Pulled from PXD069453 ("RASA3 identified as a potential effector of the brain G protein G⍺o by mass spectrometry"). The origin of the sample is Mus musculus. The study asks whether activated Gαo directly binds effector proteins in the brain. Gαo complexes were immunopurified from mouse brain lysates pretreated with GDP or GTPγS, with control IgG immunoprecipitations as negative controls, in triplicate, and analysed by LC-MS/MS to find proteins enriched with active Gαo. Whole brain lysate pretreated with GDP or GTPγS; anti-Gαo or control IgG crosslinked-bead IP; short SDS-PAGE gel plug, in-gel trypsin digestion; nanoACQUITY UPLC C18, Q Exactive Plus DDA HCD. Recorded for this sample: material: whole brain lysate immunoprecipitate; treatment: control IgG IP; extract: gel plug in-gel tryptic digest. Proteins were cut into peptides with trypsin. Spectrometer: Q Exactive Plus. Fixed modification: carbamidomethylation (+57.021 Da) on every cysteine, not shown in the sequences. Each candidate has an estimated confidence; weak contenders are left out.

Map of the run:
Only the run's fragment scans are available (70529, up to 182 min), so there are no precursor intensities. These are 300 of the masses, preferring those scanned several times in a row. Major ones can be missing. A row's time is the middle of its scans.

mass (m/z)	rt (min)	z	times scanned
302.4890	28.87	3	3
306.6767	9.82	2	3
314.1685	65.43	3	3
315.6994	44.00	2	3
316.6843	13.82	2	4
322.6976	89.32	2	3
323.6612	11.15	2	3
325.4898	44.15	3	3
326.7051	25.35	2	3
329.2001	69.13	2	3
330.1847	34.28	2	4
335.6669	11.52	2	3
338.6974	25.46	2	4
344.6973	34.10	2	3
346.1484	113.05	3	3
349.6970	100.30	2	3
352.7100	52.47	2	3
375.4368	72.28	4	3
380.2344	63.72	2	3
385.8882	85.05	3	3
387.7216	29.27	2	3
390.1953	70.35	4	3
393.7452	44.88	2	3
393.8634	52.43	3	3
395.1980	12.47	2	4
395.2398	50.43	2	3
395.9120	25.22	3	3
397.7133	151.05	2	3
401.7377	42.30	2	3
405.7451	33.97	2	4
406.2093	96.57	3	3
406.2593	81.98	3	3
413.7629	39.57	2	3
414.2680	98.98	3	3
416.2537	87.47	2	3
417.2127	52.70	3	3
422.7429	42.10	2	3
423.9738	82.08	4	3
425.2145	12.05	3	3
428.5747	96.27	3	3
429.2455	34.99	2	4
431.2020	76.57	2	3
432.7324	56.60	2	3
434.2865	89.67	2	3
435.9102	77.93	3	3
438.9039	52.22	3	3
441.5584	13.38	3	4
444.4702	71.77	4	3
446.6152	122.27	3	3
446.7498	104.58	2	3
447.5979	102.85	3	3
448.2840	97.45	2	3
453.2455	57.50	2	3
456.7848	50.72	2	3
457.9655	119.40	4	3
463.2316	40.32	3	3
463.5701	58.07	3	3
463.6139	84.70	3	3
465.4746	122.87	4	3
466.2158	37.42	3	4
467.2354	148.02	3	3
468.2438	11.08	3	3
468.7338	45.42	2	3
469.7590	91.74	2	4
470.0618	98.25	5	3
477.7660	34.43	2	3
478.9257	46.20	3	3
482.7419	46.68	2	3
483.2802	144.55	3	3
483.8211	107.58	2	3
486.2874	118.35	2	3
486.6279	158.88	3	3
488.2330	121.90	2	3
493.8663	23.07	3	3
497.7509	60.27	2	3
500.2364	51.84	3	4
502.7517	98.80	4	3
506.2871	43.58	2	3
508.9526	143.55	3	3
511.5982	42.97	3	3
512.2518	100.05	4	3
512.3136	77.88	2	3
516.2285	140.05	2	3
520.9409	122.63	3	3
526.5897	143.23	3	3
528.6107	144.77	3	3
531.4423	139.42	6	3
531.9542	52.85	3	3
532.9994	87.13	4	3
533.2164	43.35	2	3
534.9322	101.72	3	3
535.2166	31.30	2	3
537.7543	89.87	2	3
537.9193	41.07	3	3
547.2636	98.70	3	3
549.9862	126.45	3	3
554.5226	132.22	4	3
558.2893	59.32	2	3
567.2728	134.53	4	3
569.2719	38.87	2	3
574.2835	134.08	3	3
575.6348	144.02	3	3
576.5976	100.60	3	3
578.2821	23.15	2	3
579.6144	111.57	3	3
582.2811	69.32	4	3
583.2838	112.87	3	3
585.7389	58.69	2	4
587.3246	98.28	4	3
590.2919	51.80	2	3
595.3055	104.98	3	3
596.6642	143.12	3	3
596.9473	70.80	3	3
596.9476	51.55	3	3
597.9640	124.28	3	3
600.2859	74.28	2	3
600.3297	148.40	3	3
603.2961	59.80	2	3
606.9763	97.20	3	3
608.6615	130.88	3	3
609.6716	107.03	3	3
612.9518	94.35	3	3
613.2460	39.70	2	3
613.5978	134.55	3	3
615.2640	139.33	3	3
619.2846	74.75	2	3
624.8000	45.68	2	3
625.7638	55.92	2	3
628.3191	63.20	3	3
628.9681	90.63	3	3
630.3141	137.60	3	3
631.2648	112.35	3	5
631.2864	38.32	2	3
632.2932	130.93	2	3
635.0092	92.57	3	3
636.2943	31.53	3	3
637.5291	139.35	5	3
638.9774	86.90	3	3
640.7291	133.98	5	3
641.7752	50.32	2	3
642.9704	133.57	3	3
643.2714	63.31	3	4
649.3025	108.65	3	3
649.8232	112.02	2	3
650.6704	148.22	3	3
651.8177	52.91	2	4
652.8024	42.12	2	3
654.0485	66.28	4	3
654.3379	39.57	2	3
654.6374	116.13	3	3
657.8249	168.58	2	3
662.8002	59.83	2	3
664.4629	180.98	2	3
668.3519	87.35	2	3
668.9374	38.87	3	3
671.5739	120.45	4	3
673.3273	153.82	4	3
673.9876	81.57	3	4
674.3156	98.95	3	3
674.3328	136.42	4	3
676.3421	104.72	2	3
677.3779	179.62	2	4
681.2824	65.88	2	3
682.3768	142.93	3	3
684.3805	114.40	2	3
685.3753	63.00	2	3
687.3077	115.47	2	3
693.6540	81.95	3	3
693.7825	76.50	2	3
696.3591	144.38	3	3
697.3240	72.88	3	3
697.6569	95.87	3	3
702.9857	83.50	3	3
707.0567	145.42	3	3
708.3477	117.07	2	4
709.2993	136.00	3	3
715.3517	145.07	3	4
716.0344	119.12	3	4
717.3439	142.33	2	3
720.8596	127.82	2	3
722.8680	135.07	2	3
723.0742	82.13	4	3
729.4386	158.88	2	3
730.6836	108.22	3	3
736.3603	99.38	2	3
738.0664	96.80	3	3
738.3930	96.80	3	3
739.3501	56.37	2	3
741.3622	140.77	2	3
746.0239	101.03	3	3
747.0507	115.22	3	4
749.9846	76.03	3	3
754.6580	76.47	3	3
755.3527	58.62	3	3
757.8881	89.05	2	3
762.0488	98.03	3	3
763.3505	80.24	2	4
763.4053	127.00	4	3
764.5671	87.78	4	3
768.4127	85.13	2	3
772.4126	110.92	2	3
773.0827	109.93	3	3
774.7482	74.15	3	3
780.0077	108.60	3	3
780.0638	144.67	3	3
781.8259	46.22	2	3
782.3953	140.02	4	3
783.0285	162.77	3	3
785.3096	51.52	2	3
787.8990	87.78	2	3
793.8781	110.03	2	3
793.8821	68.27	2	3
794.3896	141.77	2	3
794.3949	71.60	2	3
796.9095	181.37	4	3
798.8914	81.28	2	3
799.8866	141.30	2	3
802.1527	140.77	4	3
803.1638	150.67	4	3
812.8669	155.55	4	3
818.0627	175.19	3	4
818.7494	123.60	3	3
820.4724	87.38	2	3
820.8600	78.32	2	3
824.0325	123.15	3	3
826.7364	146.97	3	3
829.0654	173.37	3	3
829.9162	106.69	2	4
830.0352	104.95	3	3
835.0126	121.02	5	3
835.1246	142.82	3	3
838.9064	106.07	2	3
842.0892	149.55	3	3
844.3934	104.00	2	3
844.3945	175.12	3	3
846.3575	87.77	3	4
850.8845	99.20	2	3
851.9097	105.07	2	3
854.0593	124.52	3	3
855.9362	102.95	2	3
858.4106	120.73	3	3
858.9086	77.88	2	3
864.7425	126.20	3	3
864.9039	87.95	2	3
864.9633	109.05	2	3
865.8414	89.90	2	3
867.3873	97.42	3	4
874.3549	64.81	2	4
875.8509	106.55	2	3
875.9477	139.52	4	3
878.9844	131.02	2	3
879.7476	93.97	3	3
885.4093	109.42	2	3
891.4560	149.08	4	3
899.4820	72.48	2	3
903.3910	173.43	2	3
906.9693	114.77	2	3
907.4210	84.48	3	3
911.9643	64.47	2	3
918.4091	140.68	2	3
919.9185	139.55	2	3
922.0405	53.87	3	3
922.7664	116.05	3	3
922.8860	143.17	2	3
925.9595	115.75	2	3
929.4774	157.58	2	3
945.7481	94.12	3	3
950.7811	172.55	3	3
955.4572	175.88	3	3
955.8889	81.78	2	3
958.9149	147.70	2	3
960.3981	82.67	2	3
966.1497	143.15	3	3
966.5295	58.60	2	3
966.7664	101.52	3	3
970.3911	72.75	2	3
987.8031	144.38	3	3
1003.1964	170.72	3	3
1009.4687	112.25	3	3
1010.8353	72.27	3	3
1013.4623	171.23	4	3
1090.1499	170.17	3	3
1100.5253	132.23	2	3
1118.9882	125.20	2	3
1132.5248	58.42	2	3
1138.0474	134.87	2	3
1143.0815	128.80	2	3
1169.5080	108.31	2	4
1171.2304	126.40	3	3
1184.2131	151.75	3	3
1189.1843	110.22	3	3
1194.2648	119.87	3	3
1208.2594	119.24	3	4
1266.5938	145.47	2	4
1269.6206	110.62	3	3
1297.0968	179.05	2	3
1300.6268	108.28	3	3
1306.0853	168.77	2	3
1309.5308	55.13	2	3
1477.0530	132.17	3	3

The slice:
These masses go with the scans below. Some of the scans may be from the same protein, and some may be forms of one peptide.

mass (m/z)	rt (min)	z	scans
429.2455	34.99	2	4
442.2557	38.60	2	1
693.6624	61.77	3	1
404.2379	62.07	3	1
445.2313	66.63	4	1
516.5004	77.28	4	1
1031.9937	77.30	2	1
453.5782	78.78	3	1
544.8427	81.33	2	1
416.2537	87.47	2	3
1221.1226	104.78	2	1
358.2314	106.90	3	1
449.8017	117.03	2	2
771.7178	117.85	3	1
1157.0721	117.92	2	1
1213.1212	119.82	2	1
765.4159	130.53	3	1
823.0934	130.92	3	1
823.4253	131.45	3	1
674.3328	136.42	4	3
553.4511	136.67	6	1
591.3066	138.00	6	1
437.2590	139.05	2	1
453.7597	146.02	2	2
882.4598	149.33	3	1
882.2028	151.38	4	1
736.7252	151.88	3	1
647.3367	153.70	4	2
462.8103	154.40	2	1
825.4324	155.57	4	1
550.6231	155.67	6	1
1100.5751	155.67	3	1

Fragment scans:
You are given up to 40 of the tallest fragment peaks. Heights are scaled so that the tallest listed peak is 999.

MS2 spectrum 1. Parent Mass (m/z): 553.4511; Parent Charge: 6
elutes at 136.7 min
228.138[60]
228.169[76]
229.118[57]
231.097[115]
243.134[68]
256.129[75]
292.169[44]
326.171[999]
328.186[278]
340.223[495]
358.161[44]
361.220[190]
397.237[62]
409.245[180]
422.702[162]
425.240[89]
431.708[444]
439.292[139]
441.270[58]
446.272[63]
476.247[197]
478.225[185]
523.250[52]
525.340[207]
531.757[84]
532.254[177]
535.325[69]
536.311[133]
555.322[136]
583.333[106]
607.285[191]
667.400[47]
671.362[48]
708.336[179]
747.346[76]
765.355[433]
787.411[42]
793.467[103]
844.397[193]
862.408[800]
Explained peaks: 446.272: y4; 583.333: y5 +H; 292.169: y5^2; 793.467: y7 +PL; 397.237: y7^2; 231.097: b2 +TE; 326.171: b3-H2O; 425.240: b4-H2O
Putative peptide: TEIVQLLLQHM[Oxidation]AHPDAATTN[Deamidated]GYTPLHISAR
Reliability: about even
Protein: Ankyrin-2 (Ank2, Q8C8R3), if the peptide is right

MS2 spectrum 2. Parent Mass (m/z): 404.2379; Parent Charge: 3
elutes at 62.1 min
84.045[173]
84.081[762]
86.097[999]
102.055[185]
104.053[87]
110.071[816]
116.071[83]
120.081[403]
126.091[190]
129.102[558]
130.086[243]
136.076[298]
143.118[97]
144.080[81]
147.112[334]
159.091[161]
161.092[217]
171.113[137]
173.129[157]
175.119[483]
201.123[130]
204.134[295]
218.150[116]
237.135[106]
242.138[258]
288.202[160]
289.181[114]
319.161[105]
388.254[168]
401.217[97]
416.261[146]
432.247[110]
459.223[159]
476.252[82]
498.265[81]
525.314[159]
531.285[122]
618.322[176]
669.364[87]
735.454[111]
Explained peaks: 147.112: y1 +K; 218.150: y2 +A; 388.254: y4 +VA; 525.314: y5 +H; 735.454: y7 +PL; 171.113: b1 +[Acetyl]-K; 476.252: b4 +GFT; 129.102: y1-H2O; 130.086: y1-NH3; 201.123: y2-NH3; 459.223: b4-NH3; 669.364: b6-NH3; 143.118: a1; 237.135: internal HV; 84.081: imm. K-NH3; 86.097: imm. L/I; 110.071: imm. H; 120.081: imm. F
Putative peptide: [Acetyl]-KGFTPLHVAAK
Reliability: highly likely
Protein: Ankyrin-2 (Ank2, Q8C8R3) (or a close relative)

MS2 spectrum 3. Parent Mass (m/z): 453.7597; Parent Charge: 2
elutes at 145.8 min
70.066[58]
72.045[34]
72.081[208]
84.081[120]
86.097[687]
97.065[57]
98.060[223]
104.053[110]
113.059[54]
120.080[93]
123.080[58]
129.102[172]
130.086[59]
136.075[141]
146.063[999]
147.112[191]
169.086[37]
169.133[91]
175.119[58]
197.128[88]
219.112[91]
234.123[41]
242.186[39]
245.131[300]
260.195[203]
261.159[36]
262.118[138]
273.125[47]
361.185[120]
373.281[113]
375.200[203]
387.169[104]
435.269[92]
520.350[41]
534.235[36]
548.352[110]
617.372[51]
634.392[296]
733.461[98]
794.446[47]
Explained peaks: 147.112: y1 +K; 260.195: y2 +L; 373.281: y3 +L; 520.350: y4 +F; 634.392: y5 +N; 733.461: y6 +V; 273.125: b2 +[Acetyl]-MV; 387.169: b3 +N; 534.235: b4 +F; 129.102: y1-H2O; 130.086: y1-NH3; 242.186: y2-H2O; 617.372: y5-NH3; 146.063: a1; 245.131: a2; 234.123: internal NF-CO; 261.159: internal FL; 262.118: internal NF; 361.185: internal VNF; 375.200: internal NFL; 72.081: imm. V; 84.081: imm. K-NH3; 86.097: imm. L/I; 104.053: imm. M; 120.080: imm. F
Putative peptide: [Acetyl]-MVNFLLK
Reliability: highly likely
Protein: Ankyrin-2 (Ank2, Q8C8R3)

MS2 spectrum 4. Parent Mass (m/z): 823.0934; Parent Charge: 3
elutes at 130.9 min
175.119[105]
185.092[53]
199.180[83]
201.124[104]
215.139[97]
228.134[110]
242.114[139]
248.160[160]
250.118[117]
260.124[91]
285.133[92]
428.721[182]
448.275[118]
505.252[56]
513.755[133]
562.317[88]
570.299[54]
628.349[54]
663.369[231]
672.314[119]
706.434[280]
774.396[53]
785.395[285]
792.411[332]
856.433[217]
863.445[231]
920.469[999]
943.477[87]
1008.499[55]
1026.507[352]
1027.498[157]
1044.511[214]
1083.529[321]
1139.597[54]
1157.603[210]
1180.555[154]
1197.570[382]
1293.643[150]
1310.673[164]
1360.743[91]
Explained peaks: 248.160: y2 +TK; 448.275: y4 +TV; 562.317: y5 +N; 663.369: y6 +T; 792.411: y7 +E; 863.445: y8 +A; 920.469: y9 +G; 1083.529: y10 +Y; 1197.570: y11 +N; 672.314: b5; 785.395: b6 +I; 856.433: b7 +A; 428.721: b7^2; 1044.511: b9 +ST; 1157.603: b10 +L; 774.396: b13^2 +LNY; 1180.555: y11-NH3; 1293.643: y12-NH3; 1026.507: b9-H2O; 1027.498: b9-NH3; 513.755: b9-H2O^2; 1139.597: b10-H2O; 570.299: b10-H2O^2; 201.124: internal TV; 215.139: internal TL; 228.134: internal LN; 242.114: internal AST-H2O; 260.124: internal AST
Putative peptide: [Acetyl]-KNQMQIASTLLNYGAETNTVTK
Reliability: highly likely
Protein: Ankyrin-2 (Ank2, Q8C8R3)

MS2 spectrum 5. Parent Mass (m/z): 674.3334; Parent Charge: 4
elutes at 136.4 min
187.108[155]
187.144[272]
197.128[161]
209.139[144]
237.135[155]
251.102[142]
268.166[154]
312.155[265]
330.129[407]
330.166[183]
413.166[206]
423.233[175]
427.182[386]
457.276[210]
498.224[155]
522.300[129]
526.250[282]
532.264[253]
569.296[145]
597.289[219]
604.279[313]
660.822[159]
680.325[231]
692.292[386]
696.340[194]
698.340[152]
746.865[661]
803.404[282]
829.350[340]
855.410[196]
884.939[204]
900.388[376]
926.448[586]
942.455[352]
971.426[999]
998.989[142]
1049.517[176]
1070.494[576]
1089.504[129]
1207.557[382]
Explained peaks: 532.264: y4; 692.292: y5 +C; 829.350: y6 +H; 900.388: y7 +A; 971.426: y8 +A; 1070.494: y9 +V; 1207.557: y10 +H; 604.279: y10^2; 660.822: y11^2 +L; 696.340: y12^2 +A; 746.865: y13^2 +T; 803.404: y14^2 +L; 884.939: y15^2 +Y; 942.455: y16^2 +D; 998.989: y17^2 +L; 1049.517: y18^2 +T; 268.166: b3 +APV; 498.224: b5 +DD; 597.289: b6 +V; 698.340: b7 +T; 926.448: b9 +LD; 1089.504: b10 +Y; 680.325: b7-H2O; 569.296: a6; 197.128: internal PV; 209.139: internal HV-CO; 237.135: internal HV; 312.155: internal PVD; 330.129: internal VDD; 330.166: internal TLD; 423.233: internal TALH; 427.182: internal PVDD; 526.250: internal PVDDV
Putative peptide: APVDDVTLDYLTALHVAAHCGHYR
Reliability: highly likely
Protein: Ankyrin-2 (Ank2, Q8C8R3)

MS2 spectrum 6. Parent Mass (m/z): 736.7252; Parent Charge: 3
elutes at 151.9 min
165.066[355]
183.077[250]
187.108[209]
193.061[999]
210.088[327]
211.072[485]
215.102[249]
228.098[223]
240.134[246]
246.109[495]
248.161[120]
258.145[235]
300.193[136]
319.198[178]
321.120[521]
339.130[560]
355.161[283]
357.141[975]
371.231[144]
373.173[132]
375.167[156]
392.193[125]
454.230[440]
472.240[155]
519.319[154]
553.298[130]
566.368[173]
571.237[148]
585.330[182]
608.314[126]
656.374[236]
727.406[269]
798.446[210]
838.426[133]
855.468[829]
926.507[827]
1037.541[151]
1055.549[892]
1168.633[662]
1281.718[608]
Explained peaks: 248.161: y2 +TK; 319.198: y3 +A; 519.319: y5 +SL; 656.374: y6 +H; 727.406: y7 +A; 798.446: y8 +A; 855.468: y9 +G; 926.507: y10 +A; 1055.549: y11 +E; 1168.633: y12 +L; 1281.718: y13 +L; 357.141: b3 +[Acetyl]-EGQ; 571.237: b5 +VD; 1037.541: y11-H2O; 211.072: b2-H2O; 339.130: b3-H2O; 187.108: internal SV; 215.102: internal VD; 240.134: internal VAS-H2O; 258.145: internal VAS; 300.193: internal SVL; 371.231: internal ASVL; 373.173: internal DVAS
Putative peptide: [Acetyl]-EGQVDVASVLLEAGAAHSLATK
Reliability: highly likely
Protein: Ankyrin-2 (Ank2, Q8C8R3)

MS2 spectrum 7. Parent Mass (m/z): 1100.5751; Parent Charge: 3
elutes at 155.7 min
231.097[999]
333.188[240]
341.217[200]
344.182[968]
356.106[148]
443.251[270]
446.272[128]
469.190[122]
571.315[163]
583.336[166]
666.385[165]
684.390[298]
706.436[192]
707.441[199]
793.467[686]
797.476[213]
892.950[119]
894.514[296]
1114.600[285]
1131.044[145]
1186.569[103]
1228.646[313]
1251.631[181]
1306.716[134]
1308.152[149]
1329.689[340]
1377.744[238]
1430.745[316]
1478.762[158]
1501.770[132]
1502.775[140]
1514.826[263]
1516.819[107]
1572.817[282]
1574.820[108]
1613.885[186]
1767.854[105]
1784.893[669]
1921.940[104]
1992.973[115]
Explained peaks: 333.188: y3 +SAR; 446.272: y4 +I; 583.336: y5 +H; 793.467: y7 +PL; 894.514: y8 +T; 1114.600: y10 +GY; 1228.646: y11 +N; 1329.689: y12 +T; 1430.745: y13 +T; 1501.770: y14 +A; 1572.817: y15 +A; 1784.893: y17 +PD; 892.950: y17^2; 1921.940: y18 +H; 1992.973: y19 +A; 1131.044: y21^2 +HM; 1251.631: y23^2 +LQ; 1308.152: y24^2 +L; 231.097: b2 +TE; 344.182: b3 +I; 443.251: b4 +V; 571.315: b5 +Q; 684.390: b6 +L; 797.476: b7 +L; 1306.716: b11; 1377.744: b12 +A; 1514.826: b13 +H; 1767.854: y17-NH3; 1186.569: y22-NH3^2; 666.385: b6-H2O; 341.217: internal IVQ; 1502.775: y14 isotope
Putative peptide: TEIVQLLLQHMAHPDAATTNGYTPLHISAR with an M+1 precursor
Reliability: almost certain
Protein: Ankyrin-2 (Ank2, Q8C8R3)

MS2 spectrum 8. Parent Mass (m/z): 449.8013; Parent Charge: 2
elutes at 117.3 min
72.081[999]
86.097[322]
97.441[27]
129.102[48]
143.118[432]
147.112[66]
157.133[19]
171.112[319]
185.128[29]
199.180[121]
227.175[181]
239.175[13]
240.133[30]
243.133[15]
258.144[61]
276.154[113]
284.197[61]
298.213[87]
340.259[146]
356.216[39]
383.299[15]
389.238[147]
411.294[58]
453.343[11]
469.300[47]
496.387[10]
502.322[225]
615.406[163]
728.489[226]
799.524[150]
Explained peaks: 147.112: y1 +K; 276.154: y2 +E; 389.238: y3 +L; 502.322: y4 +L; 615.406: y5 +L; 728.489: y6 +L; 799.524: y7 +A; 171.112: b2 +VA; 284.197: b3 +L; 129.102: y1-H2O; 258.144: y2-H2O; 143.118: a2; 157.133: internal AL-CO; 185.128: internal AL; 199.180: internal LL-CO; 227.175: internal LL; 243.133: internal LE; 298.213: internal ALL; 340.259: internal LLL; 356.216: internal LLE; 411.294: internal ALLL; 453.343: internal LLLL; 469.300: internal LLLE; 72.081: imm. V; 86.097: imm. L/I
Putative peptide: VALLLLEK
Reliability: almost certain
Protein: Ankyrin-2 (Ank2, Q8C8R3) (or a close relative)

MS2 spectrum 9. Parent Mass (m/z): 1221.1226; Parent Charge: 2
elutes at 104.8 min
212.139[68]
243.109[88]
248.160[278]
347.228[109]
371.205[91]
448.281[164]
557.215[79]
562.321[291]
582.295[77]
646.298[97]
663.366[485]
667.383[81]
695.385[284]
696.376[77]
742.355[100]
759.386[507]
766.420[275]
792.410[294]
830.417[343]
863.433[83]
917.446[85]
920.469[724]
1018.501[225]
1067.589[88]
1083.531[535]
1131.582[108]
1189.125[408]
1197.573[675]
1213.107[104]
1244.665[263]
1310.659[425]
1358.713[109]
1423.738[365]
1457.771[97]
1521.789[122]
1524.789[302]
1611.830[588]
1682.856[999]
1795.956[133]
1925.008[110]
Against scan 4, this peptide measures about 26.03 Da lighter. Shared peaks include scan 4's y2, y4, y5, y6, y7, y9, y10 and y11. Shifted by that mass: that scan's b5 to 646.298, b7 to 830.417, b9 to 1018.501, b10 to 1131.582.
Explained peaks: 248.160: y2 +TK; 347.228: y3 +V; 448.281: y4 +T; 562.321: y5 +N; 663.366: y6 +T; 792.410: y7 +E; 920.469: y9 +GA; 1083.531: y10 +Y; 1197.573: y11 +N; 1310.659: y12 +L; 1423.738: y13 +L; 1524.789: y14 +T; 1611.830: y15 +S; 1682.856: y16 +A; 1795.956: y17 +I; 371.205: b3 +KNQ; 646.298: b5 +M[Oxidation]Q; 759.386: b6 +I; 830.417: b7 +A; 917.446: b8 +S; 1018.501: b9 +T; 1131.582: b10 +L; 1244.665: b11 +L; 1358.713: b12 +N; 1521.789: b13 +Y; 582.295: b5-CH4SO; 695.385: b6-CH4SO; 742.355: b6-NH3; 766.420: b7-CH4SO; 1067.589: b10-CH4SO; 1457.771: b13-CH4SO; 1189.125: p-CH4SO^2; 243.109: internal NQ
Putative peptide: KNQM[Oxidation]QIASTLLNYGAETNTVTK
Reliability: almost certain
Protein: Ankyrin-2 (Ank2, Q8C8R3)

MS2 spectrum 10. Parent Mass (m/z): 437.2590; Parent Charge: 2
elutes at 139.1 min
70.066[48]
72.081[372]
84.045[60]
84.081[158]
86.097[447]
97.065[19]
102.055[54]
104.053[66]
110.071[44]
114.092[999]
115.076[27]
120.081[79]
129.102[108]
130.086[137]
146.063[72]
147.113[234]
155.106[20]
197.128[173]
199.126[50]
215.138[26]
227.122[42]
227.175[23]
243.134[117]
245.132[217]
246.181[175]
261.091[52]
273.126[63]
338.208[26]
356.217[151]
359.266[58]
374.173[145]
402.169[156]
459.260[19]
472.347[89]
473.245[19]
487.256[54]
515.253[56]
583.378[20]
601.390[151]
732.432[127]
Explained peaks: 147.113: y1 +K; 246.181: y2 +V; 359.266: y3 +L; 472.347: y4 +L; 601.390: y5 +E; 732.432: y6 +M; 273.126: b2 +[Acetyl]-VM; 402.169: b3 +E; 515.253: b4 +L; 129.102: y1-H2O; 130.086: y1-NH3; 583.378: y5-H2O; 114.092: a1; 245.132: a2; 374.173: a3; 487.256: a4; 215.138: internal EL-CO; 227.175: internal LL; 243.134: internal EL; 261.091: internal ME; 338.208: internal ELL-H2O; 356.217: internal ELL; 72.081: imm. V; 84.045: imm. E-H2O; 84.081: imm. K-NH3; 86.097: imm. L/I; 102.055: imm. E; 104.053: imm. M
Putative peptide: [Acetyl]-VMELLVK
Reliability: highly likely
Protein: Ankyrin-2 (Ank2, Q8C8R3)

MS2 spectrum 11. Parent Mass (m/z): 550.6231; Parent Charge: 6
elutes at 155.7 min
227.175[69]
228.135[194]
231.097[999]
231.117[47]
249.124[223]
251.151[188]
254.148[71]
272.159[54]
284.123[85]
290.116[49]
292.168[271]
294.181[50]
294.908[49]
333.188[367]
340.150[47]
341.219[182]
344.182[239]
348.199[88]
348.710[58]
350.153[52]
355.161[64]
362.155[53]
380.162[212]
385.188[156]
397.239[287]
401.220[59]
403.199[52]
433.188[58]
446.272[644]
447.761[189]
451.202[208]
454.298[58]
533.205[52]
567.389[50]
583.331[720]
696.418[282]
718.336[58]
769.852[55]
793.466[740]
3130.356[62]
Explained peaks: 333.188: y3 +SAR; 446.272: y4 +I; 583.331: y5 +H; 292.168: y5^2; 696.418: y6 +L; 348.710: y6^2; 793.466: y7 +P; 397.239: y7^2; 447.761: y8^2 +T; 231.097: b2 +TE; 344.182: b3 +I; 227.175: internal LL; 228.135: internal VQ; 251.151: internal LH; 254.148: internal ISA-H2O; 272.159: internal ISA; 284.123: internal PDA; 341.219: internal IVQ; 355.161: internal PDAA
Putative peptide: TEIVQLLLQHMAHPDAATTNGYTPLHISAR
Reliability: highly likely
Protein: Ankyrin-2 (Ank2, Q8C8R3)

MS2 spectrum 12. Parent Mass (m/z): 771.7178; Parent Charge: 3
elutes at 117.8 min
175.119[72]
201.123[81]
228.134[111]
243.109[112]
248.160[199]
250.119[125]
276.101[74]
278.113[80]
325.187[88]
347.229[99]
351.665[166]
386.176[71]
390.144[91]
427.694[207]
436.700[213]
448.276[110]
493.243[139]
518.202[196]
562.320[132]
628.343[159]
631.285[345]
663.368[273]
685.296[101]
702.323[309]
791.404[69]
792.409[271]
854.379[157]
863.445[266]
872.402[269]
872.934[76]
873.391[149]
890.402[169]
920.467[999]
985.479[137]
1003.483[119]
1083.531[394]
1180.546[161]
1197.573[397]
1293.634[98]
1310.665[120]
Compared with scan 9, this peptide measures about 128.10 Da lighter. Shared peaks include that scan's y4, y5, y6, y7, y9, y10, y11 and y12. Moved by the same mass: scan 9's b3 to 243.109 (b2 here), b5 to 518.202 (b4 here), b6 to 631.285 (b5 here), b7 to 702.323 (b6 here), b9 to 890.402 (b8 here).
Explained peaks: 248.160: y2 +TK; 347.229: y3 +V; 448.276: y4 +T; 562.320: y5 +N; 663.368: y6 +T; 792.409: y7 +E; 863.445: y8 +A; 920.467: y9 +G; 1083.531: y10 +Y; 1197.573: y11 +N; 1310.665: y12 +L; 243.109: b2 +NQ; 390.144: b3 +M[Oxidation]; 518.202: b4 +Q; 631.285: b5 +I; 702.323: b6 +A; 890.402: b8 +ST; 1003.483: b9 +L; 1180.546: y11-NH3; 1293.634: y12-NH3; 685.296: b6-NH3; 985.479: b9-H2O; 201.123: internal TV; 228.134: internal LN; 250.119: internal NY-CO; 276.101: internal QM[Oxidation]; 278.113: internal NY
Putative peptide: NQM[Oxidation]QIASTLLNYGAETNTVTK
Reliability: almost certain
Protein: Ankyrin-2 (Ank2, Q8C8R3)

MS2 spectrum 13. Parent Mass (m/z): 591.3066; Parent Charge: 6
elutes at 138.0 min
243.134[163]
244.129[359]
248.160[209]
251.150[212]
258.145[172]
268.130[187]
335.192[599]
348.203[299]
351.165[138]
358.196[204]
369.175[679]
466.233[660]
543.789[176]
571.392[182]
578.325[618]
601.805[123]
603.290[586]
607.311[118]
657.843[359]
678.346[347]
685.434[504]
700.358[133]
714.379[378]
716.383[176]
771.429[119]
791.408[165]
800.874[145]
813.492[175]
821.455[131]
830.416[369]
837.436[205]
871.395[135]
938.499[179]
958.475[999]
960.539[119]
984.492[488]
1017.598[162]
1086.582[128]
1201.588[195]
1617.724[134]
Explained peaks: 248.160: y2 +TK; 335.192: y3 +S; 466.233: y4 +M; 603.290: y5 +H; 716.383: y6 +I; 830.416: y7 +N; 958.475: y9 +GA; 1086.582: y10 +K; 543.789: y10^2; 1201.588: y11 +D; 657.843: y12^2 +L; 714.379: y13^2 +L; 821.455: y15^2 +TL; 268.130: b3-NH3; 369.175: b4-NH3; 578.325: b6-H2O; 358.196: b7-H2O^2; 244.129: internal DK; 251.150: internal LH; 258.145: internal GVT; 348.203: internal PLH
Putative peptide: QGVTPLHLASQEGHTDMVTLLLDKGANIHMSTK
Reliability: highly likely
Protein: Ankyrin-2 (Ank2, Q8C8R3)

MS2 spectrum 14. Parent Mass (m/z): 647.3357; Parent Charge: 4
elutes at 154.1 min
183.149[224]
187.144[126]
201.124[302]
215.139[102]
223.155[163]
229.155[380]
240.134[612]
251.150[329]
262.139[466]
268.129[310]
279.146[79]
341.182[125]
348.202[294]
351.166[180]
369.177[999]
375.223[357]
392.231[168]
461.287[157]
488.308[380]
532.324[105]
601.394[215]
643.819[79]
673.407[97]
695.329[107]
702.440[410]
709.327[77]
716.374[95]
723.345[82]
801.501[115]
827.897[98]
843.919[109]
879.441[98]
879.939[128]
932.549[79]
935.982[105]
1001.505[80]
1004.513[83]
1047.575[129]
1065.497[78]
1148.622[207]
Explained peaks: 262.139: y2 +DK; 375.223: y3 +L; 488.308: y4 +L; 601.394: y5 +L; 702.440: y6 +T; 801.501: y7 +V; 932.549: y8 +M; 1047.575: y9 +D; 1148.622: y10 +T; 843.919: y15^2; 879.441: y16^2 +A; 935.982: y17^2 +L; 1004.513: y18^2 +H; 268.129: b3 +[Gln->pyro-Glu]-QGV; 369.177: b4 +T; 716.374: b7 +PLH; 827.897: b16^2; 351.166: b4-H2O; 240.134: a3; 341.182: a4; 187.144: internal TL-CO; 201.124: internal VT; 215.139: internal TL; 223.155: internal LH-CO; 251.150: internal LH; 348.202: internal PLH; 461.287: internal PLHL; 532.324: internal PLHLA; 879.939: y16^2 isotope
Putative peptide: [Gln->pyro-Glu]-QGVTPLHLASQEGHTDMVTLLLDK
Reliability: almost certain
Protein: Ankyrin-2 (Ank2, Q8C8R3)

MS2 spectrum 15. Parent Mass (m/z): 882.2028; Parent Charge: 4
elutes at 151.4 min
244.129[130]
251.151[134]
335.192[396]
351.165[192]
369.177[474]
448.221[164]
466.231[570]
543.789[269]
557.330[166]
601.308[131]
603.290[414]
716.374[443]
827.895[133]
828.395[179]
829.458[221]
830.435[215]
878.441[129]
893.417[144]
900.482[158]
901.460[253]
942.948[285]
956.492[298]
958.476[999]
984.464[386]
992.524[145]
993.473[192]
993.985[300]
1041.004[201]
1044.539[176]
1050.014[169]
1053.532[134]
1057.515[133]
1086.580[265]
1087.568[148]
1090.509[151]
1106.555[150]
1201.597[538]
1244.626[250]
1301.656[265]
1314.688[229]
Against scan 13, the neutral mass is about 17.01 Da lighter. The peaks in common include scan 13's y3, y5, y9, y10, y10^2 and y11.
Explained peaks: 335.192: y3 +STK; 603.290: y5 +HM; 901.460: y8 +ANI; 958.476: y9 +G; 1086.580: y10 +K; 543.789: y10^2; 1201.597: y11 +D; 601.308: y11^2; 1314.688: y12 +L; 1044.539: y19^2; 369.177: b4; 466.231: b5 +P; 716.374: b7 +LH; 829.458: b8 +L; 900.482: b9 +A; 1244.626: b12 +SQE; 1301.656: b13 +G; 827.895: b16^2 +HTD; 893.417: b17^2 +M; 942.948: b18^2 +V; 993.473: b19^2 +T; 1050.014: b20^2 +L; 1106.555: b21^2 +L; 351.165: b4-H2O; 448.221: b5-H2O; 984.464: b19-H2O^2; 1041.004: b20-H2O^2; 244.129: internal DK; 251.151: internal LH; 828.395: b16^2 isotope
Putative peptide: [Gln->pyro-Glu]-QGVTPLHLASQEGHTDMVTLLLDKGANIHMSTK
Reliability: almost certain
Protein: Ankyrin-2 (Ank2, Q8C8R3)

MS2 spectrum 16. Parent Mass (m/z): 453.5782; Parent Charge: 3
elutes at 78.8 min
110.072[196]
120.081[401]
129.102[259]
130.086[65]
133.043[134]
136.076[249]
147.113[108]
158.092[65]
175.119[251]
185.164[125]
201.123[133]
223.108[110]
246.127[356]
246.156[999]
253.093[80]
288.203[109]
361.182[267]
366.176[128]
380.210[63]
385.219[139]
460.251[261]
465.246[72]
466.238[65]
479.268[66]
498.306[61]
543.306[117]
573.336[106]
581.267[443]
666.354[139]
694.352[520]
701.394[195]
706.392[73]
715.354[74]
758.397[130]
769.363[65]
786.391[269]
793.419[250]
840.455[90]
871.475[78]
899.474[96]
Explained peaks: 175.119: y1 +R; 246.156: y2 +A; 361.182: y3 +D; 460.251: y4 +V; 573.336: y5 +L; 701.394: y7 +GA; 543.306: b4; 715.354: b6 +N[Deamidated]G; 786.391: b7 +A; 899.474: b8 +L; 158.092: y1-NH3; 769.363: b7-NH3; 133.043: a1; 246.127: a2; 758.397: a7; 871.475: a8; 385.219: internal LRN[Deamidated]; 498.306: internal LLRN[Deamidated]
Putative peptide: CLLRN[Deamidated]GALVDAR
Reliability: highly likely
Protein: Ankyrin-2 (Ank2, Q8C8R3)

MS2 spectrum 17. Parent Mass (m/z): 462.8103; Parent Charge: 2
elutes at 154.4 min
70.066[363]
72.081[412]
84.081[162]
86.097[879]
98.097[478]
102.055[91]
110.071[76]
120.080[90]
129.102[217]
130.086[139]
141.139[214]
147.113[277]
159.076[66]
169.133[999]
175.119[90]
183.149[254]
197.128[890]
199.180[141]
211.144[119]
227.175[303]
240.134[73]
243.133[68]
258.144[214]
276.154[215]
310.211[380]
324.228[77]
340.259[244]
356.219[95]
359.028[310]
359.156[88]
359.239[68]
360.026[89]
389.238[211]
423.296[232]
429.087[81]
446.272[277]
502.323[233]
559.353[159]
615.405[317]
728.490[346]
Against scan 8, the neutral mass is about 26.02 Da heavier. Recurring here: scan 8's y1, y2, y3, y4, y5 and y6. Shifted by that mass: scan 8's b2 to 197.128, b3 to 310.211.
Explained peaks: 147.113: y1 +K; 276.154: y2 +E; 389.238: y3 +L; 502.323: y4 +L; 615.405: y5 +L; 728.490: y6 +L; 197.128: b2 +[Delta:H(2)C(2)]-VA; 310.211: b3 +L; 423.296: b4 +L; 129.102: y1-H2O; 130.086: y1-NH3; 258.144: y2-H2O; 98.097: a1; 169.133: a2; 199.180: internal LL-CO; 227.175: internal LL; 243.133: internal LE; 340.259: internal LLL; 356.219: internal LLE; 72.081: imm. V; 84.081: imm. K-NH3; 86.097: imm. L/I; 102.055: imm. E
Putative peptide: [Delta:H(2)C(2)]-VALLLLEK
Reliability: highly likely
Protein: Ankyrin-2 (Ank2, Q8C8R3) (or a close relative)

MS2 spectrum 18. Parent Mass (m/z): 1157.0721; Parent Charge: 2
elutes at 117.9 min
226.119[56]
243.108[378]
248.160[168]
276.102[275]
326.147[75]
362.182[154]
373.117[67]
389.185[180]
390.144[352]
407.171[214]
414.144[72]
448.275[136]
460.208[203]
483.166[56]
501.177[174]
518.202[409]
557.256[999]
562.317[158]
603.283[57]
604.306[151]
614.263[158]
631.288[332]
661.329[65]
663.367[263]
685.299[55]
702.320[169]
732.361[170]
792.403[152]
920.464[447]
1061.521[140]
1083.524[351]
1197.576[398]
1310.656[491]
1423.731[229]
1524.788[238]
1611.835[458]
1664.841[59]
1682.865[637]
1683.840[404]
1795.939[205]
Same neutral mass as scan 12, at another charge and at about the same time. Shared peaks include that scan's y4, y5, y6, y7, y9, y10, y11 and y12.
Explained peaks: 248.160: y2 +TK; 448.275: y4 +TV; 562.317: y5 +N; 663.367: y6 +T; 792.403: y7 +E; 920.464: y9 +GA; 1083.524: y10 +Y; 1197.576: y11 +N; 1310.656: y12 +L; 1423.731: y13 +L; 1524.788: y14 +T; 1611.835: y15 +S; 1682.865: y16 +A; 1795.939: y17 +I; 243.108: b2 +NQ; 390.144: b3 +M[Oxidation]; 518.202: b4 +Q; 631.288: b5 +I; 702.320: b6 +A; 1664.841: y16-H2O; 326.147: b3-CH4SO; 373.117: b3-NH3; 501.177: b4-NH3; 614.263: b5-NH3; 685.299: b6-NH3; 276.102: internal QM[Oxidation]; 389.185: internal M[Oxidation]QI
Putative peptide: NQM[Oxidation]QIASTLLNYGAETNTVTK
Reliability: almost certain
Protein: Ankyrin-2 (Ank2, Q8C8R3)

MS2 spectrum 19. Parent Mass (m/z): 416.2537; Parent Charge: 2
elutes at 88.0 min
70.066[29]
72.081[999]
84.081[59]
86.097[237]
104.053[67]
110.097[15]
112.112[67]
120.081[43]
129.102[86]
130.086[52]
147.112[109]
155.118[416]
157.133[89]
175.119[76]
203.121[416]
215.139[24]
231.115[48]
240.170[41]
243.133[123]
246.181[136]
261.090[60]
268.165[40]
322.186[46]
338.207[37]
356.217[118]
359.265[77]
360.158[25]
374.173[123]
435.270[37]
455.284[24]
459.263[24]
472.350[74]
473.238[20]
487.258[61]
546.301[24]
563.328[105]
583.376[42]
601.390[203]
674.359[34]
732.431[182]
Compared with scan 10, the neutral mass is about 42.01 Da lighter. The peaks in common include that scan's y1, y2, y3, y4, y5 and y6. Moved by the same mass: scan 10's b2 to 231.115, b3 to 360.158, b4 to 473.238.
Explained peaks: 147.112: y1 +K; 246.181: y2 +V; 359.265: y3 +L; 472.350: y4 +L; 601.390: y5 +E; 732.431: y6 +M; 231.115: b2 +VM; 360.158: b3 +E; 473.238: b4 +L; 129.102: y1-H2O; 130.086: y1-NH3; 583.376: y5-H2O; 203.121: a2; 215.139: internal EL-CO; 243.133: internal EL; 261.090: internal ME; 338.207: internal ELL-H2O; 356.217: internal ELL; 374.173: internal MEL; 455.284: internal ELLV; 487.258: internal MELL; 72.081: imm. V; 84.081: imm. K-NH3; 86.097: imm. L/I; 104.053: imm. M
Putative peptide: VMELLVK
Reliability: almost certain
Protein: Ankyrin-2 (Ank2, Q8C8R3)

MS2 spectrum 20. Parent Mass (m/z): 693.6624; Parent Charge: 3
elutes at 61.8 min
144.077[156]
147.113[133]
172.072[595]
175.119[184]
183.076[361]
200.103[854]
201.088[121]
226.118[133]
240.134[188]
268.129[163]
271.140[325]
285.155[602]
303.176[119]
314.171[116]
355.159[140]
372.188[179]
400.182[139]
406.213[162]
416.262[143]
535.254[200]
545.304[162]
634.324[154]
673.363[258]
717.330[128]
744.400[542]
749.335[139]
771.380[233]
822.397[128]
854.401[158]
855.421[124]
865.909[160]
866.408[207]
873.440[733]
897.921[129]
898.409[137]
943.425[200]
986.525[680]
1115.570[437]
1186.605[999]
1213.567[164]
Explained peaks: 147.113: y1 +K; 406.213: y3 +CV; 535.254: y4 +E; 268.129: y4^2; 634.324: y5 +V; 771.380: y6 +H; 943.425: y8 +GD; 1213.567: y11 +AAQ; 749.335: y13^2 +HM[Oxidation]; 854.401: y15^2 +PL; 897.921: y16^2 +S; 172.072: b2 +NG; 285.155: b3 +L; 372.188: b4 +S; 866.408: b8; 717.330: y13-CH4SO^2; 822.397: y15-CH4SO^2; 355.159: b4-NH3; 144.077: a2
Putative peptide: NGLSPLHM[Oxidation]AAQGDHVECVK
Reliability: almost certain
Protein: Ankyrin-2 (Ank2, Q8C8R3)
Probably mixed in: AQAELEAQELQR (2+), giving 175.119: y1; 200.103: b2; 271.140: b3; 303.176: y2; 400.182: b4; 416.262: y3; 545.304: y4; 673.363: y5; 744.400: y6; 873.440: y7; 986.525: y8; 1115.570: y9; 1186.605: y10

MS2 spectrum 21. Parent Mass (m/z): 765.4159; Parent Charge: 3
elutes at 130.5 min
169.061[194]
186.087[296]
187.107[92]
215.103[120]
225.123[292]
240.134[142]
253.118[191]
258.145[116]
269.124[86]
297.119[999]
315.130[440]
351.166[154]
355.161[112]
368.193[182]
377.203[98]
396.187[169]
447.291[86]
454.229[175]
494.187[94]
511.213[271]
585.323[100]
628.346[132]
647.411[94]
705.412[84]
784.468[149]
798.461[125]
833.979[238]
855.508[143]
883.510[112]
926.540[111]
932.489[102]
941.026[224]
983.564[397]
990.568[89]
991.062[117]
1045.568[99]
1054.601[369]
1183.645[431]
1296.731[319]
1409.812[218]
Explained peaks: 447.291: y4; 647.411: y6 +SL; 784.468: y7 +H; 855.508: y8 +A; 926.540: y9 +A; 983.564: y10 +G; 1054.601: y11 +A; 1183.645: y12 +E; 1296.731: y13 +L; 1409.812: y14 +L; 705.412: y14^2; 798.461: y16^2 +SV; 833.979: y17^2 +A; 883.510: y18^2 +V; 941.026: y19^2 +D; 990.568: y20^2 +V; 315.130: b3 +EGQ; 169.061: b2-H2O; 297.119: b3-H2O; 396.187: b4-H2O; 511.213: b5-H2O; 186.087: internal GQ; 187.107: internal SV; 215.103: internal VD; 240.134: internal VAS-H2O; 258.145: internal VAS; 991.062: y20^2 isotope
Putative peptide: EGQVDVASVLLEAGAAHSLATKK
Reliability: almost certain
Protein: Ankyrin-2 (Ank2, Q8C8R3)

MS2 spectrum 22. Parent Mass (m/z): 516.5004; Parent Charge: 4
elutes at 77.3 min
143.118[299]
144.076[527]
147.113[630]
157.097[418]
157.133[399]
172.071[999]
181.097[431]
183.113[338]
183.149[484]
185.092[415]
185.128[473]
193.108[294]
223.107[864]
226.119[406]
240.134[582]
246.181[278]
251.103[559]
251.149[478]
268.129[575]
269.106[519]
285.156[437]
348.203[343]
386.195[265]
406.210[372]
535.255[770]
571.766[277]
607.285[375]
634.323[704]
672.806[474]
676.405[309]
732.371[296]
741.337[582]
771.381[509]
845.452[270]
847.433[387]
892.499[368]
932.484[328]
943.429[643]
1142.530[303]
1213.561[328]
Against scan 20, this peptide measures about 15.99 Da lighter. Shared peaks include that scan's y1, y3, y4, y4^2, y5, y6, y8 and y11. Moved by the same mass, divided by the ion's charge: scan 20's y13^2 to 741.337.
Explained peaks: 147.113: y1 +K; 246.181: y2 +V; 406.210: y3 +C; 535.255: y4 +E; 268.129: y4^2; 634.323: y5 +V; 771.381: y6 +H; 386.195: y6^2; 943.429: y8 +GD; 1142.530: y10 +AQ; 571.766: y10^2; 1213.561: y11 +A; 607.285: y11^2; 672.806: y12^2 +M; 741.337: y13^2 +H; 172.071: b2 +NG; 285.156: b3 +L; 144.076: a2; 157.097: internal SP-CO; 185.092: internal SP; 251.149: internal LH; 269.106: internal HM; 348.203: internal PLH
Putative peptide: NGLSPLHMAAQGDHVECVK
Reliability: almost certain
Protein: Ankyrin-2 (Ank2, Q8C8R3)

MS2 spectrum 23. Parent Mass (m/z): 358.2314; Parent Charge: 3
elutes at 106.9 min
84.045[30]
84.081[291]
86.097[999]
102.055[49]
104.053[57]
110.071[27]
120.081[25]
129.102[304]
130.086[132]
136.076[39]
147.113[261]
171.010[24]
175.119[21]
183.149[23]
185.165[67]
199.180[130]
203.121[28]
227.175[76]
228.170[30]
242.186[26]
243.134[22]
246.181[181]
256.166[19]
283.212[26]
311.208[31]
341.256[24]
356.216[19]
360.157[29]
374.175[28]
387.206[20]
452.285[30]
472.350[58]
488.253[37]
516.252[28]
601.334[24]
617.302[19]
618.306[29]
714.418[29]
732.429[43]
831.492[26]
Relative to scan 19, this peptide measures about 241.18 Da heavier. The peaks in common include scan 19's y1, y2, y4 and y6. Shifted by that mass: scan 19's b3 to 601.334 (b5 here), b4 to 714.418 (b6 here).
Explained peaks: 147.113: y1 +K; 246.181: y2 +V; 472.350: y4 +LL; 732.429: y6 +ME; 831.492: y7 +V; 242.186: b2 +IK; 341.256: b3 +V; 601.334: b5 +ME; 714.418: b6 +L; 129.102: y1-H2O; 130.086: y1-NH3; 228.170: y2-H2O; 199.180: internal LL-CO; 227.175: internal LL; 243.134: internal EL; 356.216: internal ELL; 360.157: internal VME; 374.175: internal MEL; 488.253: internal KVME; 84.045: imm. E-H2O; 84.081: imm. K-NH3; 86.097: imm. L/I; 102.055: imm. E; 104.053: imm. M
Putative peptide: IKVMELLVK
Reliability: almost certain
Protein: Ankyrin-2 (Ank2, Q8C8R3)

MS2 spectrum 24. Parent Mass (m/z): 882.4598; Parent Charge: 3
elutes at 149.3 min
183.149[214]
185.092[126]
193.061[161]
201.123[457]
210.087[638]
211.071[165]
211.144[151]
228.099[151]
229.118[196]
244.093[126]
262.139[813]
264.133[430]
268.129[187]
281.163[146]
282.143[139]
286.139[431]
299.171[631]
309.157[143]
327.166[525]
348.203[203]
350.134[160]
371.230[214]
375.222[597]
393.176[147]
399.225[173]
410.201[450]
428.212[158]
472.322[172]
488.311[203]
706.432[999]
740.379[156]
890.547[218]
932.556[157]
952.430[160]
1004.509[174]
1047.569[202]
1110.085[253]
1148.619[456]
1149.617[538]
Explained peaks: 262.139: y2 +DK; 375.222: y3 +L; 488.311: y4 +L; 932.556: y8; 1047.569: y9 +D; 1148.619: y10 +T; 1004.509: y18^2; 228.099: b2 +[Acetyl]-QG; 327.166: b3 +V; 428.212: b4 +T; 210.087: b2-H2O; 211.071: b2-NH3; 309.157: b3-H2O; 410.201: b4-H2O; 740.379: b14-H2O^2; 299.171: a3; 183.149: internal PL-CO; 201.123: internal VT; 211.144: internal PL; 229.118: internal LD; 348.203: internal PLH; 1149.617: y10 isotope
Putative peptide: [Acetyl]-QGVTPLHLASQEGHTDMVTLLLDK
Reliability: less likely
Protein: Ankyrin-2 (Ank2, Q8C8R3), if the peptide is right

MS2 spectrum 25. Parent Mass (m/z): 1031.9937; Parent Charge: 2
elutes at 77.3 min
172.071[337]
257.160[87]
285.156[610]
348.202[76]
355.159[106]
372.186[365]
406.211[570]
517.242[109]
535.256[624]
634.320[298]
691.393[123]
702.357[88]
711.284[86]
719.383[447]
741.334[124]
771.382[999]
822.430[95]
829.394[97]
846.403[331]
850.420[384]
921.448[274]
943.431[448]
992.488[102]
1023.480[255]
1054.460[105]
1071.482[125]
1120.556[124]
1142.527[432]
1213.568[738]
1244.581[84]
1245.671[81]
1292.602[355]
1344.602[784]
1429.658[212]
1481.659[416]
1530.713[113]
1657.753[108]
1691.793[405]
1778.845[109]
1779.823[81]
The same neutral mass as scan 22, at another charge and at about the same time. The peaks in common include that scan's y3, y4, y5, y6, y8, y10, y11 and y13^2.
Explained peaks: 406.211: y3 +CVK; 535.256: y4 +E; 634.320: y5 +V; 771.382: y6 +H; 943.431: y8 +GD; 1071.482: y9 +Q; 1142.527: y10 +A; 1213.568: y11 +A; 1344.602: y12 +M; 1481.659: y13 +H; 741.334: y13^2; 1691.793: y15 +PL; 846.403: y15^2; 1778.845: y16 +S; 172.071: b2 +NG; 285.156: b3 +L; 372.186: b4 +S; 719.383: b7 +PLH; 850.420: b8 +M; 921.448: b9 +A; 992.488: b10 +A; 1120.556: b11 +Q; 1292.602: b13 +GD; 1429.658: b14 +H; 1657.753: b16 +VE; 829.394: b16^2; 517.242: y4-H2O; 1054.460: y9-NH3; 355.159: b4-NH3; 702.357: b7-NH3; 257.160: a3; 822.430: a8; 1023.480: p-NH3^2; 348.202: internal PLH
Putative peptide: NGLSPLHMAAQGDHVECVK
Reliability: almost certain
Protein: Ankyrin-2 (Ank2, Q8C8R3)

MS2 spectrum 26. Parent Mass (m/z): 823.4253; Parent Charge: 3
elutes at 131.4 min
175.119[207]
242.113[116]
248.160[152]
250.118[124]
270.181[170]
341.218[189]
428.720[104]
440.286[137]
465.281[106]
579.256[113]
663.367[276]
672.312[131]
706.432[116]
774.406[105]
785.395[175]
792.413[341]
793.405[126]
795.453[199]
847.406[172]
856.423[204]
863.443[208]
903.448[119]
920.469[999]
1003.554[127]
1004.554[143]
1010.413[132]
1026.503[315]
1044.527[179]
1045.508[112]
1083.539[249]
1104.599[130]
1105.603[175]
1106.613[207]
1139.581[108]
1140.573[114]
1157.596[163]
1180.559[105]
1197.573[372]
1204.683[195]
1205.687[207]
Explained peaks: 248.160: y2 +TK; 663.367: y6; 792.413: y7 +E; 863.443: y8 +A; 920.469: y9 +G; 1083.539: y10 +Y; 1197.573: y11 +N; 1045.508: b9; 903.448: b16^2; 774.406: y7-H2O; 1180.559: y11-NH3; 1140.573: b10-H2O; 341.218: internal LLN
Putative peptide: [Carbamyl]-KNQMQIASTLLNYGAETNTVTK
Reliability: less likely
Protein: Ankyrin-2 (Ank2, Q8C8R3), if the peptide is right

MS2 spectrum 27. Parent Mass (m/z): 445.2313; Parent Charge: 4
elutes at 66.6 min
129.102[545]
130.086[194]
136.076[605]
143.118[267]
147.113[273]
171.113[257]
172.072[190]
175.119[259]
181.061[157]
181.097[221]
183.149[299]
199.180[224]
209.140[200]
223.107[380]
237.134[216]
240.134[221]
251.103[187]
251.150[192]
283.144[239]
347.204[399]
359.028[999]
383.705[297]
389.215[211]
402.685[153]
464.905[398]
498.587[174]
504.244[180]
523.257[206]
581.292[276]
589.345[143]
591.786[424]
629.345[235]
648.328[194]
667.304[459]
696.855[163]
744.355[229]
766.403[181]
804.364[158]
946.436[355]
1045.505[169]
Explained peaks: 147.113: y1 +K; 389.215: y3 +NQ; 504.244: y4 +D; 667.304: y5 +Y; 804.364: y6 +H; 402.685: y6^2; 946.436: y8 +AA; 1045.505: y9 +V; 523.257: y9^2; 591.786: y10^2 +H; 648.328: y11^2 +L; 696.855: y12^2 +P; 464.905: y12^3; 498.587: y13^3 +T; 172.072: b2 +NG; 129.102: y1-H2O; 130.086: y1-NH3; 143.118: internal GL-CO; 171.113: internal GL; 209.140: internal HV-CO; 237.134: internal HV; 251.150: internal LH; 589.345: internal PLHVAA; 136.076: imm. Y
Putative peptide: NGLTPLHVAAHYDNQK
Reliability: almost certain
Protein: Ankyrin-2 (Ank2, Q8C8R3)

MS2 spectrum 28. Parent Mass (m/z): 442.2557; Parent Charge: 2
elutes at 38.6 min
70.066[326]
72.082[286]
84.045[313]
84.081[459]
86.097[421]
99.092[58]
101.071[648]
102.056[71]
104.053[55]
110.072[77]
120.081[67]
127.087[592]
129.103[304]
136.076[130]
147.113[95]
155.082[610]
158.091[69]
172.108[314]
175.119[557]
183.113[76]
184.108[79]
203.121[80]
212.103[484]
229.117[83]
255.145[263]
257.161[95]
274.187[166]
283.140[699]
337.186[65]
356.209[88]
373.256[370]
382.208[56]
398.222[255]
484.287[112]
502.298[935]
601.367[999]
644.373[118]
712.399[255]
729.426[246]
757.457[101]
Explained peaks: 175.119: y1 +R; 274.187: y2 +V; 373.256: y3 +V; 502.298: y4 +E; 601.367: y5 +V; 729.426: y6 +Q; 155.082: b2 +[Delta:H(2)C(2)]-AG; 283.140: b3 +Q; 382.208: b4 +V; 158.091: y1-NH3; 257.161: y2-NH3; 484.287: y4-H2O; 712.399: y6-NH3; 356.209: y6-H2O^2; 70.066: a1; 127.087: a2; 255.145: a3; 229.117: internal VE; 72.082: imm. V; 84.045: imm. E-H2O; 101.071: imm. Q; 102.056: imm. E
Putative peptide: [Delta:H(2)C(2)]-AGQVEVVR
Reliability: highly likely
Protein: Ankyrin-2 (Ank2, Q8C8R3)

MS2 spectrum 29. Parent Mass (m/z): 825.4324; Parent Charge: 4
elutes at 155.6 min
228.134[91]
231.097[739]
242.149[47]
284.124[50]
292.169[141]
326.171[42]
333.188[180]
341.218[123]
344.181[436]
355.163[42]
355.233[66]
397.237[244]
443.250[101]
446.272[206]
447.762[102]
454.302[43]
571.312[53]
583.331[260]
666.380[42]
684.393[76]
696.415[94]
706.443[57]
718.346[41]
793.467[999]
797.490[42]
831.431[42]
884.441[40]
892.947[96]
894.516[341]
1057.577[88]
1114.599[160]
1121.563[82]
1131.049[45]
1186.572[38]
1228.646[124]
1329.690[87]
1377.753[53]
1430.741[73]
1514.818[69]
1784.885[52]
Same neutral mass as scan 11, in a different charge state and at about the same time. The peaks in common include scan 11's y3, y4, y5, y5^2, y6, y7, y7^2 and y8^2.
Explained peaks: 333.188: y3 +SAR; 446.272: y4 +I; 583.331: y5 +H; 292.169: y5^2; 696.415: y6 +L; 793.467: y7 +P; 397.237: y7^2; 894.516: y8 +T; 447.762: y8^2; 1057.577: y9 +Y; 1114.599: y10 +G; 1228.646: y11 +N; 1329.690: y12 +T; 1430.741: y13 +T; 1784.885: y17; 892.947: y17^2; 1131.049: y21^2; 231.097: b2 +TE; 344.181: b3 +I; 443.250: b4 +V; 571.312: b5 +Q; 684.393: b6 +L; 1377.753: b12; 1514.818: b13 +H; 1121.563: b21^2; 884.441: y17-NH3^2; 1186.572: y22-NH3^2; 326.171: b3-H2O; 666.380: b6-H2O; 228.134: internal VQ; 242.149: internal QL; 284.124: internal PDA; 341.218: internal IVQ; 355.163: internal PDAA; 355.233: internal QLL; 454.302: internal IVQL
Putative peptide: TEIVQLLLQHMAHPDAATTNGYTPLHISAR
Reliability: almost certain
Protein: Ankyrin-2 (Ank2, Q8C8R3)

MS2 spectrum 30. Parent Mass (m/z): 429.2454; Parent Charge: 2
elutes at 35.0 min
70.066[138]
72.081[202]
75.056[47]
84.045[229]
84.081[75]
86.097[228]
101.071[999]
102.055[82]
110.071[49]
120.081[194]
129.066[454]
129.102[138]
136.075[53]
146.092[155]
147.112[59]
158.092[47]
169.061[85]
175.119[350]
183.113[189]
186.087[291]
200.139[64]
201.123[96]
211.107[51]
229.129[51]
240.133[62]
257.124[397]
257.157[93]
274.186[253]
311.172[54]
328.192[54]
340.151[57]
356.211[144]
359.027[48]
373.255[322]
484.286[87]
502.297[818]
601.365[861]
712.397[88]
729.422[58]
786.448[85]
Against scan 28, the neutral mass is about 26.02 Da lighter. The peaks in common include scan 28's y1, y2, y3, y4, y5 and y6. Shifted by that mass: that scan's b2 to 129.066, b3 to 257.124.
Explained peaks: 175.119: y1 +R; 274.186: y2 +V; 373.255: y3 +V; 502.297: y4 +E; 601.365: y5 +V; 729.422: y6 +Q; 786.448: y7 +G; 129.066: b2 +AG; 257.124: b3 +Q; 158.092: y1-NH3; 257.157: y2-NH3; 484.286: y4-H2O; 712.397: y6-NH3; 356.211: y6-H2O^2; 101.071: a2; 229.129: a3; 186.087: internal GQ; 72.081: imm. V; 84.045: imm. E-H2O; 102.055: imm. E
Putative peptide: AGQVEVVR
Reliability: almost certain
Protein: Ankyrin-2 (Ank2, Q8C8R3)

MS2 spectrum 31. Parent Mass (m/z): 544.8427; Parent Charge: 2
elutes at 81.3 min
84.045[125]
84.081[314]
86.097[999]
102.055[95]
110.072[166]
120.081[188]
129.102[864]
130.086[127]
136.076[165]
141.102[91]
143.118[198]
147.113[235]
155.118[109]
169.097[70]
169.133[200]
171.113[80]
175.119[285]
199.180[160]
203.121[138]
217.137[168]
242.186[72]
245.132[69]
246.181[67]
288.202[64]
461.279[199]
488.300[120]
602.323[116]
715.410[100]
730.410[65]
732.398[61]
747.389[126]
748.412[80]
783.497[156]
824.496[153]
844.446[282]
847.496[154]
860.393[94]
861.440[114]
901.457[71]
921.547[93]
Compared with scan 23, this peptide measures about 16.00 Da heavier. The peaks in common include that scan's b2, y1 and y2. Moved by the same mass: that scan's b6 to 730.410, y7 to 847.496.
Explained peaks: 147.113: y1 +K; 246.181: y2 +V; 847.496: y7; 488.300: y8^2 +K; 242.186: b2 +IK; 730.410: b6; 129.102: y1-H2O; 130.086: y1-NH3; 783.497: y7-CH4SO; 84.045: imm. E-H2O; 84.081: imm. K-NH3; 86.097: imm. L/I; 102.055: imm. E
Putative peptide: IKVM[Oxidation]ELLVK
Reliability: almost certain
Protein: Ankyrin-2 (Ank2, Q8C8R3)

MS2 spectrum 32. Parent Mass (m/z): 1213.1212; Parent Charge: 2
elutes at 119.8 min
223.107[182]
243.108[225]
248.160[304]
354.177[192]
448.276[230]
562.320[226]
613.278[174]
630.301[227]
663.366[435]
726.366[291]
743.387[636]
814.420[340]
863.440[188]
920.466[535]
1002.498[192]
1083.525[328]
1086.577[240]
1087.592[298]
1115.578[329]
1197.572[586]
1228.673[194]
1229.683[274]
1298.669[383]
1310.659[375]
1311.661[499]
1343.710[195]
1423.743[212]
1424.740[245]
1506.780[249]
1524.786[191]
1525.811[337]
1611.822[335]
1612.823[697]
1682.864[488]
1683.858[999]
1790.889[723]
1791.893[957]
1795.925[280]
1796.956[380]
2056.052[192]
Compared with scan 9, the neutral mass is about 16.00 Da lighter. Recurring here: scan 9's y10, y11, y12, y13, y14, y15, y16 and y17. Shifted by that mass: scan 9's b5 to 630.301, b6 to 743.387, b7 to 814.420, b9 to 1002.498, b10 to 1115.578.
Explained peaks: 248.160: y2 +TK; 448.276: y4 +TV; 562.320: y5 +N; 663.366: y6 +T; 863.440: y8 +AE; 920.466: y9 +G; 1083.525: y10 +Y; 1197.572: y11 +N; 1310.659: y12 +L; 1423.743: y13 +L; 1524.786: y14 +T; 1611.822: y15 +S; 1682.864: y16 +A; 1795.925: y17 +I; 630.301: b5; 743.387: b6 +I; 814.420: b7 +A; 1002.498: b9 +ST; 1115.578: b10 +L; 1228.673: b11 +L; 1506.780: y14-H2O; 354.177: b3-NH3; 613.278: b5-NH3; 726.366: b6-NH3; 1087.592: a10; 243.108: internal NQ; 1229.683: b11 isotope; 1311.661: y12 isotope; 1424.740: y13 isotope
Putative peptide: KNQMQIASTLLNYGAETNTVTK
Reliability: almost certain
Protein: Ankyrin-2 (Ank2, Q8C8R3)

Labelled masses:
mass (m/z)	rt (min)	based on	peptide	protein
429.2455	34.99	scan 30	AGQVEVVR	Ank2
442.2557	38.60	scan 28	[Delta:H(2)C(2)]-AGQVEVVR	Ank2
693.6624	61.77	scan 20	NGLSPLHM[Oxidation]AAQGDHVECVK	Ank2
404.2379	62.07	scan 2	[Acetyl]-KGFTPLHVAAK	Ank2 (or a close relative)
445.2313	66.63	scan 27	NGLTPLHVAAHYDNQK	Ank2
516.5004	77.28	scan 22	NGLSPLHMAAQGDHVECVK	Ank2
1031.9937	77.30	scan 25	NGLSPLHMAAQGDHVECVK	Ank2
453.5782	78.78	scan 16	CLLRN[Deamidated]GALVDAR	Ank2
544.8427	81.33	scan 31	IKVM[Oxidation]ELLVK	Ank2
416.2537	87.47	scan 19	VMELLVK	Ank2
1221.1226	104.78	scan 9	KNQM[Oxidation]QIASTLLNYGAETNTVTK	Ank2
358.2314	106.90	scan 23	IKVMELLVK	Ank2
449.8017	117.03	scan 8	VALLLLEK	Ank2 (or a close relative)
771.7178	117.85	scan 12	NQM[Oxidation]QIASTLLNYGAETNTVTK	Ank2
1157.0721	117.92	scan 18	NQM[Oxidation]QIASTLLNYGAETNTVTK	Ank2
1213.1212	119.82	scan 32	KNQMQIASTLLNYGAETNTVTK	Ank2
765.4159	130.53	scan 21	EGQVDVASVLLEAGAAHSLATKK	Ank2
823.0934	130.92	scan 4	[Acetyl]-KNQMQIASTLLNYGAETNTVTK	Ank2
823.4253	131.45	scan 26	[Carbamyl]-KNQMQIASTLLNYGAETNTVTK (only a guess)	Ank2, if the peptide is right
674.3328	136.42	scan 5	APVDDVTLDYLTALHVAAHCGHYR	Ank2
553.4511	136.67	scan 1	TEIVQLLLQHM[Oxidation]AHPDAATTN[Deamidated]GYTPLHISAR (uncertain)	Ank2, if the peptide is right
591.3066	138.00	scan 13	QGVTPLHLASQEGHTDMVTLLLDKGANIHMSTK	Ank2
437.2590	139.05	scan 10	[Acetyl]-VMELLVK	Ank2
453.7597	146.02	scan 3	[Acetyl]-MVNFLLK	Ank2
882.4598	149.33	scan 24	[Acetyl]-QGVTPLHLASQEGHTDMVTLLLDK (only a guess)	Ank2, if the peptide is right
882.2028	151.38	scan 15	[Gln->pyro-Glu]-QGVTPLHLASQEGHTDMVTLLLDKGANIHMSTK	Ank2
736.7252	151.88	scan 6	[Acetyl]-EGQVDVASVLLEAGAAHSLATK	Ank2
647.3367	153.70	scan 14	[Gln->pyro-Glu]-QGVTPLHLASQEGHTDMVTLLLDK	Ank2
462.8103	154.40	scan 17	[Delta:H(2)C(2)]-VALLLLEK	Ank2 (or a close relative)
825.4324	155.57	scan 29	TEIVQLLLQHMAHPDAATTNGYTPLHISAR	Ank2
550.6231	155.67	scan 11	TEIVQLLLQHMAHPDAATTNGYTPLHISAR	Ank2
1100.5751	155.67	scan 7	TEIVQLLLQHMAHPDAATTNGYTPLHISAR with an M+1 precursor	Ank2

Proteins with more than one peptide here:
- Scans 2, 3, 4, 5, 6, 7, 8, 9, 10, 11, 12, 13, 14, 15, 16, 17, 18, 19, 20, 21, 22, 23, 25, 27, 28, 29, 30, 31 and 32: 17 peptides of Ankyrin-2 (Ank2, Q8C8R3). These scans cover residues 331-349, 356-379, 411-419, 474-493, 510-572, 595-618, 639-693 and 743-749 of its 3898 residues. 2 of the peptides could also come from a close relative. Scans 1, 24 and 26 may belong here too.